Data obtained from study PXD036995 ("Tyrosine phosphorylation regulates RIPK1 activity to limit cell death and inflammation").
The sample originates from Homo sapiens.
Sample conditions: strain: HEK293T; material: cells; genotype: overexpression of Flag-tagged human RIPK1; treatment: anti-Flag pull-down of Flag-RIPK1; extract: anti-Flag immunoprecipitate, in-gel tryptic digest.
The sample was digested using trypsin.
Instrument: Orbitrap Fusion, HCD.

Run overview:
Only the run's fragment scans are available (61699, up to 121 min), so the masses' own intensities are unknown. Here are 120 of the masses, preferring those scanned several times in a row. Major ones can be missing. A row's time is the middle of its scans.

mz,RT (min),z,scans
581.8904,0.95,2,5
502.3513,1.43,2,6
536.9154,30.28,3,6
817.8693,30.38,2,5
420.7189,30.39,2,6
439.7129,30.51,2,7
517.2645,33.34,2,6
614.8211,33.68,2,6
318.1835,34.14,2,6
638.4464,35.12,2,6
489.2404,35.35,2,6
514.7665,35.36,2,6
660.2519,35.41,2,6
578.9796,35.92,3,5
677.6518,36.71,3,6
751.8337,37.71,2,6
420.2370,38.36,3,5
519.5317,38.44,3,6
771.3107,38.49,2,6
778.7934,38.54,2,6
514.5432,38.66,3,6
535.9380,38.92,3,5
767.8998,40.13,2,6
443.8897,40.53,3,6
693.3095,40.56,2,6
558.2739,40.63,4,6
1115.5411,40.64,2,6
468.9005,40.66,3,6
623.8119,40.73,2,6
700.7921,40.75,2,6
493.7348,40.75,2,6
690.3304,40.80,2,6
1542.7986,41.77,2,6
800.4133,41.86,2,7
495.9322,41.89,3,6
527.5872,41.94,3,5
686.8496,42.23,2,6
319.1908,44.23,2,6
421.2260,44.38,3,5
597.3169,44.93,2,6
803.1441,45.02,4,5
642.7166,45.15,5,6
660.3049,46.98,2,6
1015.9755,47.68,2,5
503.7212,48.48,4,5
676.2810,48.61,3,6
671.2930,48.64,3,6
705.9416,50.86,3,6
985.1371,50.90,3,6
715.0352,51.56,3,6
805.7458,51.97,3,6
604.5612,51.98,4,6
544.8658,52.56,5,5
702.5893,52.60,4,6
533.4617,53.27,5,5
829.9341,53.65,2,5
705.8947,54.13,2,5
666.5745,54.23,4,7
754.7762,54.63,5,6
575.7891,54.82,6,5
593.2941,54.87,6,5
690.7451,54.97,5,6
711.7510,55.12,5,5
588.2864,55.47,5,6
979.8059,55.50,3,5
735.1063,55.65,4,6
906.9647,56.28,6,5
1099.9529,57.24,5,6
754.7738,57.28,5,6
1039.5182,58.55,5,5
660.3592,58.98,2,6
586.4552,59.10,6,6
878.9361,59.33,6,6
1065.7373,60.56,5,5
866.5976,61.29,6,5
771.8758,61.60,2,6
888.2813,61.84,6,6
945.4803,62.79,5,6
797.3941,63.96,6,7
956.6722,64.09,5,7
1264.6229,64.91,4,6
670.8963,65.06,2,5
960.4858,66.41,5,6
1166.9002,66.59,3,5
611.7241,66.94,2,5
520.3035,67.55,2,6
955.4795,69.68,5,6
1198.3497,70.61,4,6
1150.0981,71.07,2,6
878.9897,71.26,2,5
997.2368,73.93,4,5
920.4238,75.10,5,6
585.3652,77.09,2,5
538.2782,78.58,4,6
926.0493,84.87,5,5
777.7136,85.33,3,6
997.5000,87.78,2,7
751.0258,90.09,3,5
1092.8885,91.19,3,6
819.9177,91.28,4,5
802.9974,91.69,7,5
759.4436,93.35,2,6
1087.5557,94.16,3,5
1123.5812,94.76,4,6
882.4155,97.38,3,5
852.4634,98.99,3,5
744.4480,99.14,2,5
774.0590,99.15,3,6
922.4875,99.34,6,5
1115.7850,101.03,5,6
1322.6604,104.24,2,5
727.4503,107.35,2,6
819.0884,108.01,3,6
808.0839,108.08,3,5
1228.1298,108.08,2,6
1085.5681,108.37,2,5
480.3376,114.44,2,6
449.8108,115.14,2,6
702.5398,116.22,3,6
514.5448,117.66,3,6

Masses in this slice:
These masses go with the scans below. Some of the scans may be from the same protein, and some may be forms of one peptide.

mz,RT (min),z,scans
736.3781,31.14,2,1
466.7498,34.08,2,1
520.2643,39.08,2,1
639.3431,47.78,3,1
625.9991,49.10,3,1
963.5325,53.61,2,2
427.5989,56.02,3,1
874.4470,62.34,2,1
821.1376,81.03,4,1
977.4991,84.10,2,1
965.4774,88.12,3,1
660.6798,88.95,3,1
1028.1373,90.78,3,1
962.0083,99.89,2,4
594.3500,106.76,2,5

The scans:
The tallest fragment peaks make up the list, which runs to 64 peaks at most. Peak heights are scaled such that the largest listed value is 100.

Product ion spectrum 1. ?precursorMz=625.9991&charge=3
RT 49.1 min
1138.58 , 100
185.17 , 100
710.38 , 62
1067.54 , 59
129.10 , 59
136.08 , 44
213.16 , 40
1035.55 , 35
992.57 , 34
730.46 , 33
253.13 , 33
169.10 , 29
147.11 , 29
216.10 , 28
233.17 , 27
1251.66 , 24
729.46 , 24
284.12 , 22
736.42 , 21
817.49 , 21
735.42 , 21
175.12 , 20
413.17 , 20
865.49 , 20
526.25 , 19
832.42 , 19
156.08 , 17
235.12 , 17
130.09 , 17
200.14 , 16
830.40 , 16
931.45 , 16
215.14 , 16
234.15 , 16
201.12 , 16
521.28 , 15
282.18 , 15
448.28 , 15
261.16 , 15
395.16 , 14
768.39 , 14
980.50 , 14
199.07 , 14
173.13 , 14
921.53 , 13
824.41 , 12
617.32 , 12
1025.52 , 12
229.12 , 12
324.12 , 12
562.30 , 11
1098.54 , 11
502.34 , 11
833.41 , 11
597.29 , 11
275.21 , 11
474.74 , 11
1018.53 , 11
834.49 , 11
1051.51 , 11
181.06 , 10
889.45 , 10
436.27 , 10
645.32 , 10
Call: VLEDPAIASDESFGAVKK, 0.99
Assignments:
mz,ion
129.10,y1-H2O
130.09,y1-NH3
147.11,y1
185.17,a2
213.16,b2
275.21,y2
282.18,internal-PAI
284.12,internal-DPA
413.17,internal-EDPA
502.34,y5
617.32,y12-H2O++
710.38,y14++
832.42,y16++
865.49,y8
980.50,y9
1067.54,y10
1138.58,y11
1251.66,y12

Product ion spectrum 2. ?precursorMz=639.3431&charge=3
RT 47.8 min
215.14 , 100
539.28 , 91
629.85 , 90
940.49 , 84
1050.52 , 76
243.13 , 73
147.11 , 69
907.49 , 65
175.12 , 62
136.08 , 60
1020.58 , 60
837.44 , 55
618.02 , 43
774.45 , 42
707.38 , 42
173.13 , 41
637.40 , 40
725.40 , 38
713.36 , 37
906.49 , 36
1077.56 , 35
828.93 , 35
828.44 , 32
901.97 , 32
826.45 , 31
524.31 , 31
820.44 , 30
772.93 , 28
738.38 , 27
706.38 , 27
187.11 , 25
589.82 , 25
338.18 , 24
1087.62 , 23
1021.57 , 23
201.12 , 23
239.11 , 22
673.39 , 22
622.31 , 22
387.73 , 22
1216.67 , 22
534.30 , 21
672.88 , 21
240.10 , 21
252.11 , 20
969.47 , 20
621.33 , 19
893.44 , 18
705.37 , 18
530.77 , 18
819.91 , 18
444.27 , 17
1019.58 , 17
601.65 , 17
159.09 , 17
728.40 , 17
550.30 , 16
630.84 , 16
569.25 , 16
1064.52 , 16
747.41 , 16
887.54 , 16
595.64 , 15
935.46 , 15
Call: LEEAEKEAELHLTYLK, 0.99
Assignments:
mz,ion
136.08,Imm-Y
147.11,y1
215.14,a2
243.13,b2
387.73,y6++
444.27,y7++
524.31,y4
601.65,y15+++
637.40,y5
672.88,y11++
728.40,y12-H2O++
738.38,b13-H2O++
772.93,y13++
774.45,y6
819.91,b14-H2O++
828.44,y14-H2O++
828.93,y14-NH3++
837.44,y14++
887.54,y7
901.97,y15++
1087.62,y9
1216.67,y10

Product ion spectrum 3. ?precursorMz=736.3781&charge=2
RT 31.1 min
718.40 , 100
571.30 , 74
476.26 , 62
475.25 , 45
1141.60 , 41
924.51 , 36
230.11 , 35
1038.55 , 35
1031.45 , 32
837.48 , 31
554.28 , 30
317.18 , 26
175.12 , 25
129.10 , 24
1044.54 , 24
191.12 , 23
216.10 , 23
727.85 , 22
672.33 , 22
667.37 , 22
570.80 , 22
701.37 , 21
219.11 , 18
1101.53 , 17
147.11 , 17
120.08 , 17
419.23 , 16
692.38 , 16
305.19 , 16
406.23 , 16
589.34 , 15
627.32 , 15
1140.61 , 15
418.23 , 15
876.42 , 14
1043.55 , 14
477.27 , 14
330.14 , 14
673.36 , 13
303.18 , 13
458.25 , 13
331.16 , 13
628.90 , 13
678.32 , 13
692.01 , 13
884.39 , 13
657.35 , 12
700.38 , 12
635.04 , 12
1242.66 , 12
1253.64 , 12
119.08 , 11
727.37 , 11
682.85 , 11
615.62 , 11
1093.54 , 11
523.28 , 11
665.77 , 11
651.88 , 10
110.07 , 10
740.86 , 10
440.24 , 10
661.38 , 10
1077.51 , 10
Call: AFSQNSGLINHQR, 0.99
Assignments:
mz,ion
110.07,Imm-H
120.08,Imm-F
175.12,y1
191.12,a2
219.11,b2
303.18,y2
330.14,internal-SQN
440.24,y3
554.28,y4
627.32,y11++
727.37,precursor-H2O++
837.48,y7
924.51,y8
1038.55,y9
1253.64,y11

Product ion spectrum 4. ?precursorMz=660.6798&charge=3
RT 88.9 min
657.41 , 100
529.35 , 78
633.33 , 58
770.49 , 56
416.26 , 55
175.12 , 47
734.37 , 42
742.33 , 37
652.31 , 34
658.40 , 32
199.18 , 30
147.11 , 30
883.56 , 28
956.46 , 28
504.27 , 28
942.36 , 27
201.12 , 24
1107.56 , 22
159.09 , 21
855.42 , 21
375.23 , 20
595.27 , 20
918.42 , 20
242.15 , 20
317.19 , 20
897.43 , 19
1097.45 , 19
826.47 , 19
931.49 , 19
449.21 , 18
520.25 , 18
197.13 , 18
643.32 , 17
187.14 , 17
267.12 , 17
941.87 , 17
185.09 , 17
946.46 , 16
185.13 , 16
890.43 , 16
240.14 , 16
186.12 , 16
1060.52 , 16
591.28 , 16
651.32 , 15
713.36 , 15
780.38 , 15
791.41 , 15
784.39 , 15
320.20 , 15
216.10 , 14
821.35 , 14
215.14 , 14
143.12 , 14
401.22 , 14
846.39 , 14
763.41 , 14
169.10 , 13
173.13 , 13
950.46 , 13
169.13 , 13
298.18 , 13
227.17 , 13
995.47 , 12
Call: TTM[Oxidation]AGLTM[Oxidation]EELIQLVAAR, 0.90
Assignments:
mz,ion
175.12,y1
185.09,b2-H2O
242.15,internal-AGL
317.19,y3
416.26,y4
529.35,y5
591.28,b6
657.41,y6
770.49,y7
821.35,b8-H2O
883.56,y8
931.49,y17-NH3++
1097.45,b10

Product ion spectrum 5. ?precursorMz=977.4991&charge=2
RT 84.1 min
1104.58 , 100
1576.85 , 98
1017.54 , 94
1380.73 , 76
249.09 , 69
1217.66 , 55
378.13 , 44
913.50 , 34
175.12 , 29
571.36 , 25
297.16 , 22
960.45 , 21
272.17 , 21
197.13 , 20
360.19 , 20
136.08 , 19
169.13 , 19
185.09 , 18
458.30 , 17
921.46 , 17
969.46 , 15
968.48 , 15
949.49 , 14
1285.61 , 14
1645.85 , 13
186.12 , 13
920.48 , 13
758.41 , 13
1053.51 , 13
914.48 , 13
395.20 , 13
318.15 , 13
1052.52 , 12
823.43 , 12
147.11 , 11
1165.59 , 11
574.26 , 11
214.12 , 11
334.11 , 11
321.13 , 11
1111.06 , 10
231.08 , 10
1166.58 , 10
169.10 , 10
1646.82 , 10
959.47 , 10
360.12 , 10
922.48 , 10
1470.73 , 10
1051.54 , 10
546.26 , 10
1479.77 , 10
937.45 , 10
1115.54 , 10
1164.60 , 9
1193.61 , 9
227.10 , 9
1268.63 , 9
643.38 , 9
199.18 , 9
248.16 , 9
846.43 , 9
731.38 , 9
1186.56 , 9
Call: M[Oxidation]TEPVYLSPSFDSVLPR, 0.90
Assignments:
mz,ion
136.08,Imm-Y
169.13,internal-PV-CO
175.12,y1
185.09,b2-CH4SO
197.13,internal-PV
227.10,internal-EP
231.08,b2-H2O
249.09,b2
272.17,y2
360.12,b3-H2O
360.19,internal-PVY
378.13,b3
546.26,a5
571.36,y5
574.26,b5
731.38,y13-H2O++
920.48,y8
937.45,b8
968.48,precursor-H2O++
1017.54,y9
1104.58,y10
1217.66,y11
1380.73,y12
1479.77,y13
1576.85,y14

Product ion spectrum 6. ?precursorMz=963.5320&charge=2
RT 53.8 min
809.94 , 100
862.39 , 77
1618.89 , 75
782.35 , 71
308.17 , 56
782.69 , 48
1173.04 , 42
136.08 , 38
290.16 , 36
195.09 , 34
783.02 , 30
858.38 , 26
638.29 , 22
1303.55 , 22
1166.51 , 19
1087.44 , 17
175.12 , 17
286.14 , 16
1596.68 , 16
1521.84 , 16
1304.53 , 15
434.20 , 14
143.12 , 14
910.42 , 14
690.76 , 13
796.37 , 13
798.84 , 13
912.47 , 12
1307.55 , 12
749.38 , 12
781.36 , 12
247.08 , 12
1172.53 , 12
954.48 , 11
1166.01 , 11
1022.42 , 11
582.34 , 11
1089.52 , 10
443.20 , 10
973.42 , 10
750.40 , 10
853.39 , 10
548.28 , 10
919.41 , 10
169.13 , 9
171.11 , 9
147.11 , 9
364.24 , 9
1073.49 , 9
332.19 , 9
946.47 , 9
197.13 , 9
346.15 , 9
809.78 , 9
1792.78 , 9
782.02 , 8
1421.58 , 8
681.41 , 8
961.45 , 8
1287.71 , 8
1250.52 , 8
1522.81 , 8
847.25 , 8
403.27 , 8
Call: HGLPPSETIAIVEHINAK, 0.90
Assignments:
mz,ion
147.11,y1
195.09,b2
290.16,b3-H2O
308.17,b3
332.19,y3
582.34,y5
809.94,y15++
1521.84,y14
1618.89,y15

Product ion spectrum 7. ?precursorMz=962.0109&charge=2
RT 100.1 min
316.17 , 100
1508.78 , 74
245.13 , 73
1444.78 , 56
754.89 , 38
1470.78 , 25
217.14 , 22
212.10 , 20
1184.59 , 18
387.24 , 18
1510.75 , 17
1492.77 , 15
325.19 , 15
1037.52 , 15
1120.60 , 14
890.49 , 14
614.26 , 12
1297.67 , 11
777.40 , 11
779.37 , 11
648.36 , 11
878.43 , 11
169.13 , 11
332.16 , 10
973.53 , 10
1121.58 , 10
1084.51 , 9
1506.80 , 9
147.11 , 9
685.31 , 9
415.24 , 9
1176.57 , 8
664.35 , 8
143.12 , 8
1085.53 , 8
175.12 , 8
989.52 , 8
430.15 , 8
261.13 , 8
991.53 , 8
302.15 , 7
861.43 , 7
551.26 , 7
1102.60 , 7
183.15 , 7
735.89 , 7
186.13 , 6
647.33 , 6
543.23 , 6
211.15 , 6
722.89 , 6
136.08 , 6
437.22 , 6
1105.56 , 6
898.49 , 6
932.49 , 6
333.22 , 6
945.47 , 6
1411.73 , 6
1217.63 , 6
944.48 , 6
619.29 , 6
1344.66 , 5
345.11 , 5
Call: LMAVPNLFM[Oxidation]LETVDSVK, 0.99
Assignments:
mz,ion
147.11,y1
212.10,internal-PN
217.14,a2
245.13,b2
261.13,internal-M[Oxidation]L
302.15,internal-MAV
316.17,b3
325.19,internal-PNL
333.22,y3
387.24,a4
415.24,b4
619.29,internal-PNLFM[Oxidation]
648.36,y6
722.89,y13-CH4SO++
754.89,y13++
777.40,y7
890.49,y8
973.53,y9-CH4SO
1037.52,y9
1120.60,y10-CH4SO
1184.59,y10
1297.67,y11
1411.73,y12
1444.78,y13-CH4SO
1508.78,y13

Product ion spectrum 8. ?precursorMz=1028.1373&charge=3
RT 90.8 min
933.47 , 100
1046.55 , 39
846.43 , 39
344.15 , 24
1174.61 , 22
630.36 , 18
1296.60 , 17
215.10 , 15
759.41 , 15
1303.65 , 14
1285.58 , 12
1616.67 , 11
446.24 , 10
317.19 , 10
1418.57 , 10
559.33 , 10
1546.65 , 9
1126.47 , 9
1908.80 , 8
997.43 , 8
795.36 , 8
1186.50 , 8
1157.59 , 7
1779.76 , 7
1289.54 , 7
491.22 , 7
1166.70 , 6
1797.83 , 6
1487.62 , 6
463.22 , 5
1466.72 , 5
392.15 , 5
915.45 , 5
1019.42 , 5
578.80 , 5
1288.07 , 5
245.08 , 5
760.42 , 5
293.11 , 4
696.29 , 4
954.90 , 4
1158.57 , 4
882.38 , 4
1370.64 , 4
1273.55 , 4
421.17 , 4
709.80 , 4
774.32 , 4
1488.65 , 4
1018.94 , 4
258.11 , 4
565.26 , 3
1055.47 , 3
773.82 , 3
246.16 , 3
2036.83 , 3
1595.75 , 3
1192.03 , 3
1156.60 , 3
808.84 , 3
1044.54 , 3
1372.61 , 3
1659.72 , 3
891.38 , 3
Call: VDEFPLC[Carbamidomethyl]GHMVSDEYEQLSSEALEAAR, 0.99
Assignments:
mz,ion
215.10,b2
245.08,internal-DE
246.16,y2
258.11,internal-EQ
293.11,internal-EY
317.19,y3
344.15,b3
392.15,internal-DEF
421.17,internal-YEQ
446.24,y4
463.22,a4
491.22,b4
559.33,y5
565.26,internal-PLC[Carbamidomethyl]GH
578.80,y11-H2O++
630.36,y6
696.29,internal-PLC[Carbamidomethyl]GHM
759.41,y7
808.84,b14++
846.43,y8
915.45,y9-H2O
933.47,y9
954.90,b16++
1018.94,b17++
1046.55,y10
1055.47,b9
1156.60,y11-H2O
1157.59,y11-NH3
1174.61,y11
1186.50,b10
1285.58,b11
1288.07,y23-NH3++
1296.60,y23++
1303.65,y12
1372.61,b12
1466.72,y13
1487.62,b13
1595.75,y14
1616.67,b14
1779.76,b15
1797.83,y16
1908.80,b16
2036.83,b17

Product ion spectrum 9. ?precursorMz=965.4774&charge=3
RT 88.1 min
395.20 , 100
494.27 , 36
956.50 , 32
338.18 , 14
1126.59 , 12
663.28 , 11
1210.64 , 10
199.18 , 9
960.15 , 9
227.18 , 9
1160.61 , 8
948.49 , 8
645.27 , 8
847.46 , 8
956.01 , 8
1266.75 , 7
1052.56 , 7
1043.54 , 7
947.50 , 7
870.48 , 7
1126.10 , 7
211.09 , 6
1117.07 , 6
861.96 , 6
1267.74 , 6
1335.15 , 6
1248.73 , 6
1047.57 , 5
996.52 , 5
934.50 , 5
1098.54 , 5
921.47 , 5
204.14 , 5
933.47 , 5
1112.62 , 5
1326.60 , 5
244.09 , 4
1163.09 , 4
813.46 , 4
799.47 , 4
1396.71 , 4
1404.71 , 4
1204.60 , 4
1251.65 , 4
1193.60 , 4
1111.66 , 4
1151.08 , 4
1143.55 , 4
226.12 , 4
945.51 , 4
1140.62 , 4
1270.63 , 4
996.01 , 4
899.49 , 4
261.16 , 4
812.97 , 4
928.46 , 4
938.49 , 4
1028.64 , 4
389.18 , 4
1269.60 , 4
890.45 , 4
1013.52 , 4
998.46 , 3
Call: unidentified

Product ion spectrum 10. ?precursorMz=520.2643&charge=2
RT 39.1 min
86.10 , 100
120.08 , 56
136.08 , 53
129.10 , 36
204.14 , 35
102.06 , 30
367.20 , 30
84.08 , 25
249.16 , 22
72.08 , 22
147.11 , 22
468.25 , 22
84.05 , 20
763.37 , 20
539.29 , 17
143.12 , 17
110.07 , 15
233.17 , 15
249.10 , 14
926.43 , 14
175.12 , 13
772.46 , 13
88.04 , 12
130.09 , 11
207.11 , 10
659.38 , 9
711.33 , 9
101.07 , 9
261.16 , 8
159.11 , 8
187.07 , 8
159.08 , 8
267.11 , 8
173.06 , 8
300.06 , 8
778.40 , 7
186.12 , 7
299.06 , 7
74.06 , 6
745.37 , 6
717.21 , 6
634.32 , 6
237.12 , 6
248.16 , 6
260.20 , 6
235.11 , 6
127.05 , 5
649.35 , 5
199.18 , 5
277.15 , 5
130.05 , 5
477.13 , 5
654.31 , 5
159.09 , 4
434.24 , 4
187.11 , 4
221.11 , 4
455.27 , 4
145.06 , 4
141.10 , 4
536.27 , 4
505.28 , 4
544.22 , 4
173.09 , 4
Call: IYEEAWTK, 0.99
Assignments:
mz,ion
74.06,Imm-T
84.05,Imm-E-H2O
84.08,Imm-K-NH3
86.10,Imm-L/I
102.06,Imm-E
129.10,y1-H2O
130.09,y1-NH3
136.08,Imm-Y
147.11,y1
159.09,Imm-W
248.16,y2
249.16,a2
277.15,b2
434.24,y3
505.28,y4
634.32,y5
745.37,y6-H2O
763.37,y6
926.43,y7

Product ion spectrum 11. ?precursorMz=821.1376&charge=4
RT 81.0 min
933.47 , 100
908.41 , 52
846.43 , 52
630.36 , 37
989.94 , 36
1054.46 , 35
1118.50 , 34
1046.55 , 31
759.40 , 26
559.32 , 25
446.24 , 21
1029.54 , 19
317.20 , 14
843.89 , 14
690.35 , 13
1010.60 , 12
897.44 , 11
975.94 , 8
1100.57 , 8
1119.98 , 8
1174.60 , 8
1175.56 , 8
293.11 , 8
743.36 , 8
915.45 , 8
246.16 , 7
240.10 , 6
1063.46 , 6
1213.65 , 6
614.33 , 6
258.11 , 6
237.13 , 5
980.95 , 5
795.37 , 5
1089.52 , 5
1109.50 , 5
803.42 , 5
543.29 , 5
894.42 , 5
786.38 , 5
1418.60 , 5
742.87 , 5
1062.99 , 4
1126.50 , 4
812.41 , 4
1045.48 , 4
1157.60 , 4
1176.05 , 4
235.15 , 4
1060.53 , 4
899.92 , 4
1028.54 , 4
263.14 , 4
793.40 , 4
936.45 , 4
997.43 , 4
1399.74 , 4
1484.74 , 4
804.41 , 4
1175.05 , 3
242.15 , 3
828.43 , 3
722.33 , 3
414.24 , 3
Against scan 8, the neutral mass is about 199.13 Da heavier. Shared peaks include scan 8's y4, y5, y6, y7, y8, y9, y10 and y11. Moved by the same mass, divided by the ion's charge: that scan's b2 to 414.24 (b4 here), b4 to 690.35 (b6 here), b14++ to 908.41 (b16++ here), b16++ to 1054.46 (b18++ here), b17++ to 1118.50 (b19++ here).
Call: AKVDEFPLC[Carbamidomethyl]GHMVSDEYEQLSSEALEAAR, 0.99
Assignments:
mz,ion
240.10,internal-EQ-H2O
242.15,internal-QL
246.16,y2
258.11,internal-EQ
263.14,b5-H2O++
293.11,internal-EY
317.20,y3
414.24,b4
446.24,y4
559.32,y5
630.36,y6
690.35,b6
722.33,y19+++
742.87,b13++
759.40,y7
786.38,b14++
828.43,y8-H2O
843.89,b15++
846.43,y8
908.41,b16++
915.45,y9-H2O
933.47,y9
980.95,b17-H2O++
989.94,b17++
1028.54,y10-H2O
1046.55,y10
1054.46,b18++
1060.53,b9
1118.50,b19++
1157.60,y11-NH3
1174.60,y11
1175.05,b20++

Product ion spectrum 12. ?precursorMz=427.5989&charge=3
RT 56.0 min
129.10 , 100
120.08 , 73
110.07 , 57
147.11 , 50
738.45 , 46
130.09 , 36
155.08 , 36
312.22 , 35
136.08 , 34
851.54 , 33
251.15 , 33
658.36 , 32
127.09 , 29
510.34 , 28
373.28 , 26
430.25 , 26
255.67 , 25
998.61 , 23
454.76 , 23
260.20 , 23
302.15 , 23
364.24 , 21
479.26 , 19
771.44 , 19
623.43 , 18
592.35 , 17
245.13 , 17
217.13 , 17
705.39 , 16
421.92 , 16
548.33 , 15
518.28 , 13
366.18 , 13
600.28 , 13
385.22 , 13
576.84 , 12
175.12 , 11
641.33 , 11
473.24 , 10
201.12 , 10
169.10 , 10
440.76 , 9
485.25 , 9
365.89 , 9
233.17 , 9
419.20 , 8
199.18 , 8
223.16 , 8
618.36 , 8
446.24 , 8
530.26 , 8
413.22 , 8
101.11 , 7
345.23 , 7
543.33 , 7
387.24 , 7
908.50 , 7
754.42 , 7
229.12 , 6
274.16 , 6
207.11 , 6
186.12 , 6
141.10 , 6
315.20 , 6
Call: LKKLC[Carbamidomethyl]QHIIK, 0.70
Assignments:
mz,ion
101.11,Imm-K
110.07,Imm-H
129.10,y1-H2O
130.09,y1-NH3
147.11,y1
255.67,y4++
260.20,y2
364.24,internal-HII
373.28,y3
421.92,precursor-NH3+++
446.24,b7-NH3++
510.34,y4

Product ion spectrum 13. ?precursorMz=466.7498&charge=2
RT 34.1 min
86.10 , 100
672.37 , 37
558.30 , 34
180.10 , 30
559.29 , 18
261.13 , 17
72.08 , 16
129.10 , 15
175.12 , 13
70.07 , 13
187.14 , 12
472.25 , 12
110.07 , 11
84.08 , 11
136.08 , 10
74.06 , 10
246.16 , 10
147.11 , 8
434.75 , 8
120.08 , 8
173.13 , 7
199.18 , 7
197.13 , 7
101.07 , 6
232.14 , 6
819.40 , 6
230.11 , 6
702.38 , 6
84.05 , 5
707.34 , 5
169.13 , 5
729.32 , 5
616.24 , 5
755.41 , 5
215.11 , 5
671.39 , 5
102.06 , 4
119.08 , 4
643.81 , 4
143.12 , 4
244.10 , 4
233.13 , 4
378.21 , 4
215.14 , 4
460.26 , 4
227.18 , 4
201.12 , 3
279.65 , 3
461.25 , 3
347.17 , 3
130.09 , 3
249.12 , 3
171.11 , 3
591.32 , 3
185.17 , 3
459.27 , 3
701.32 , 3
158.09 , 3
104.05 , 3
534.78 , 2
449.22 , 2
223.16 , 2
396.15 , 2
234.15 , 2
Call: IM[Oxidation]LSPEAR, 0.99
Assignments:
mz,ion
70.07,Imm-P
84.05,Imm-E-H2O
86.10,Imm-L/I
102.06,Imm-E
104.05,Imm-M
158.09,y1-NH3
173.13,internal-LS-CO
175.12,y1
197.13,b2-CH4SO
201.12,internal-LS
233.13,a2
246.16,y2
261.13,b2
434.75,precursor-CH4SO++
461.25,b4
472.25,y4
558.30,b5
559.29,y5
672.37,y6
755.41,y7-CH4SO
819.40,y7

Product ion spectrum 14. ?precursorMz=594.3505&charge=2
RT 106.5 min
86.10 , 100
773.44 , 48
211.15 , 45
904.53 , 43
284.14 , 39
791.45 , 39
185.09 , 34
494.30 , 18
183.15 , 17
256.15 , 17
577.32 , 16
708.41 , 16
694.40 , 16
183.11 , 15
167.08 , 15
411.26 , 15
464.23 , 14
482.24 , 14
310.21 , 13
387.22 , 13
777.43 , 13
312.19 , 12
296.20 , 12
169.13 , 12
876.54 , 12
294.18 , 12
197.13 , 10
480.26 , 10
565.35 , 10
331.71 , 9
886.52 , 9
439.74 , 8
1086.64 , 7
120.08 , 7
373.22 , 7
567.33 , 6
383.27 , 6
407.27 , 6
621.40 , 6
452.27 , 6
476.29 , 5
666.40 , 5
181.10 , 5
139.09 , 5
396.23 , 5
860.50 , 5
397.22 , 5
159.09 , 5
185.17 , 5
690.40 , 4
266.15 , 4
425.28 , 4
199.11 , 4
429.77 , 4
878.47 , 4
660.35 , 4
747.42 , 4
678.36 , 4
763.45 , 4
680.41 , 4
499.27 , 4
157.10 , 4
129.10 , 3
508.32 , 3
Call: no reliable match

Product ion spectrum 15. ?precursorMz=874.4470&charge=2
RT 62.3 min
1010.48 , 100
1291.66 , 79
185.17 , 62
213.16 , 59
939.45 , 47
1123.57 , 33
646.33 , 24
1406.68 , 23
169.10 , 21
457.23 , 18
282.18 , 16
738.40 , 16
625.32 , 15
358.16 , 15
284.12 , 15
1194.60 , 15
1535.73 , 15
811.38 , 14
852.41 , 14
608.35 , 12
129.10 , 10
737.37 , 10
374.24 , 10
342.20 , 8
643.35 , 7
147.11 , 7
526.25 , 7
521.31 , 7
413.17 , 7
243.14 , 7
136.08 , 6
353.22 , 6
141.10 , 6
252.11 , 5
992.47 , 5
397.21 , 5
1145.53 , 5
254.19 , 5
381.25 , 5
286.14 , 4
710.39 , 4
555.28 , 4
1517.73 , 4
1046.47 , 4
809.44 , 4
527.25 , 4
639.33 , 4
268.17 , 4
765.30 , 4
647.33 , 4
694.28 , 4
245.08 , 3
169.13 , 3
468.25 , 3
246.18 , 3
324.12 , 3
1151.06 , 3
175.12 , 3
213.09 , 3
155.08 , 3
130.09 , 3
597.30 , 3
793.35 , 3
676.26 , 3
Against scan 1, the neutral mass is about 128.10 Da lighter. Recurring here: that scan's b2 and y1. Shifted by that mass: scan 1's y5 to 374.24 (y4 here), y8 to 737.37 (y7 here), y9 to 852.41 (y8 here), y10 to 939.45 (y9 here), y11 to 1010.48 (y10 here).
Call: VLEDPAIASDESFGAVK, 0.99
Assignments:
mz,ion
129.10,y1-H2O
130.09,y1-NH3
141.10,internal-PA-CO
147.11,y1
169.10,internal-PA
185.17,a2
213.09,internal-DP
213.16,b2
243.14,internal-LE
245.08,internal-ED
246.18,y2
282.18,internal-PAI
284.12,internal-DPA
342.20,b3
353.22,internal-PAIA
358.16,internal-LED
374.24,y4
397.21,internal-DPAI
413.17,internal-EDPA
457.23,b4
521.31,y5
555.28,internal-PAIASD
608.35,y6
625.32,b6
646.33,y13++
737.37,y7
738.40,b7
809.44,b8
852.41,y8
939.45,y9
992.47,y10-H2O
1010.48,y10
1123.57,y11
1194.60,y12
1291.66,y13
1406.68,y14
1517.73,y15-H2O
1535.73,y15

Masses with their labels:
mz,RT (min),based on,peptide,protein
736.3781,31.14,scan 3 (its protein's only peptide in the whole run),AFSQNSGLINHQR,ZNF24 (rests on one peptide)
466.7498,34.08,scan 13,IM[Oxidation]LSPEAR,NADK
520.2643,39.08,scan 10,IYEEAWTK,NAA15
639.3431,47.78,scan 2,LEEAEKEAELHLTYLK,RNF214
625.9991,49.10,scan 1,VLEDPAIASDESFGAVKK,NADK
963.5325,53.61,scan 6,HGLPPSETIAIVEHINAK,PLPBP
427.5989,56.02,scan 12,LKKLC[Carbamidomethyl]QHIIK (uncertain),"RCBTB1, if the peptide is right"
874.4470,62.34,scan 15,VLEDPAIASDESFGAVK,NADK
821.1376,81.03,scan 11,AKVDEFPLC[Carbamidomethyl]GHMVSDEYEQLSSEALEAAR,RPL10
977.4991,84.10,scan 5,M[Oxidation]TEPVYLSPSFDSVLPR,NSUN6
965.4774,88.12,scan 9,no label,-
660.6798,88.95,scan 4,TTM[Oxidation]AGLTM[Oxidation]EELIQLVAAR,RNF214
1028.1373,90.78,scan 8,VDEFPLC[Carbamidomethyl]GHMVSDEYEQLSSEALEAAR,RPL10
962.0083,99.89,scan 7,LMAVPNLFM[Oxidation]LETVDSVK,PLPBP
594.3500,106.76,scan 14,no label,-

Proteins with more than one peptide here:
- Scans 1, 13 and 15: 3 peptides of NAD kinase (NADK, O95544). These scans cover residues 142-159 and 368-375 of its 446 residues.
- Scans 2 and 4: 2 peptides of RING finger protein 214 (RNF214, Q8ND24). These scans cover residues 367-382 and 586-603 of its 703 residues.
- Scans 6 and 7: 2 peptides of Pyridoxal phosphate homeostasis protein (PLPBP, O94903). These scans cover residues 105-121 and 154-171 of its 275 residues.
- Scans 8 and 11: 2 peptides of Large ribosomal subunit protein uL16 (RPL10, P27635). These scans cover residues 41-69 of its 214 residues.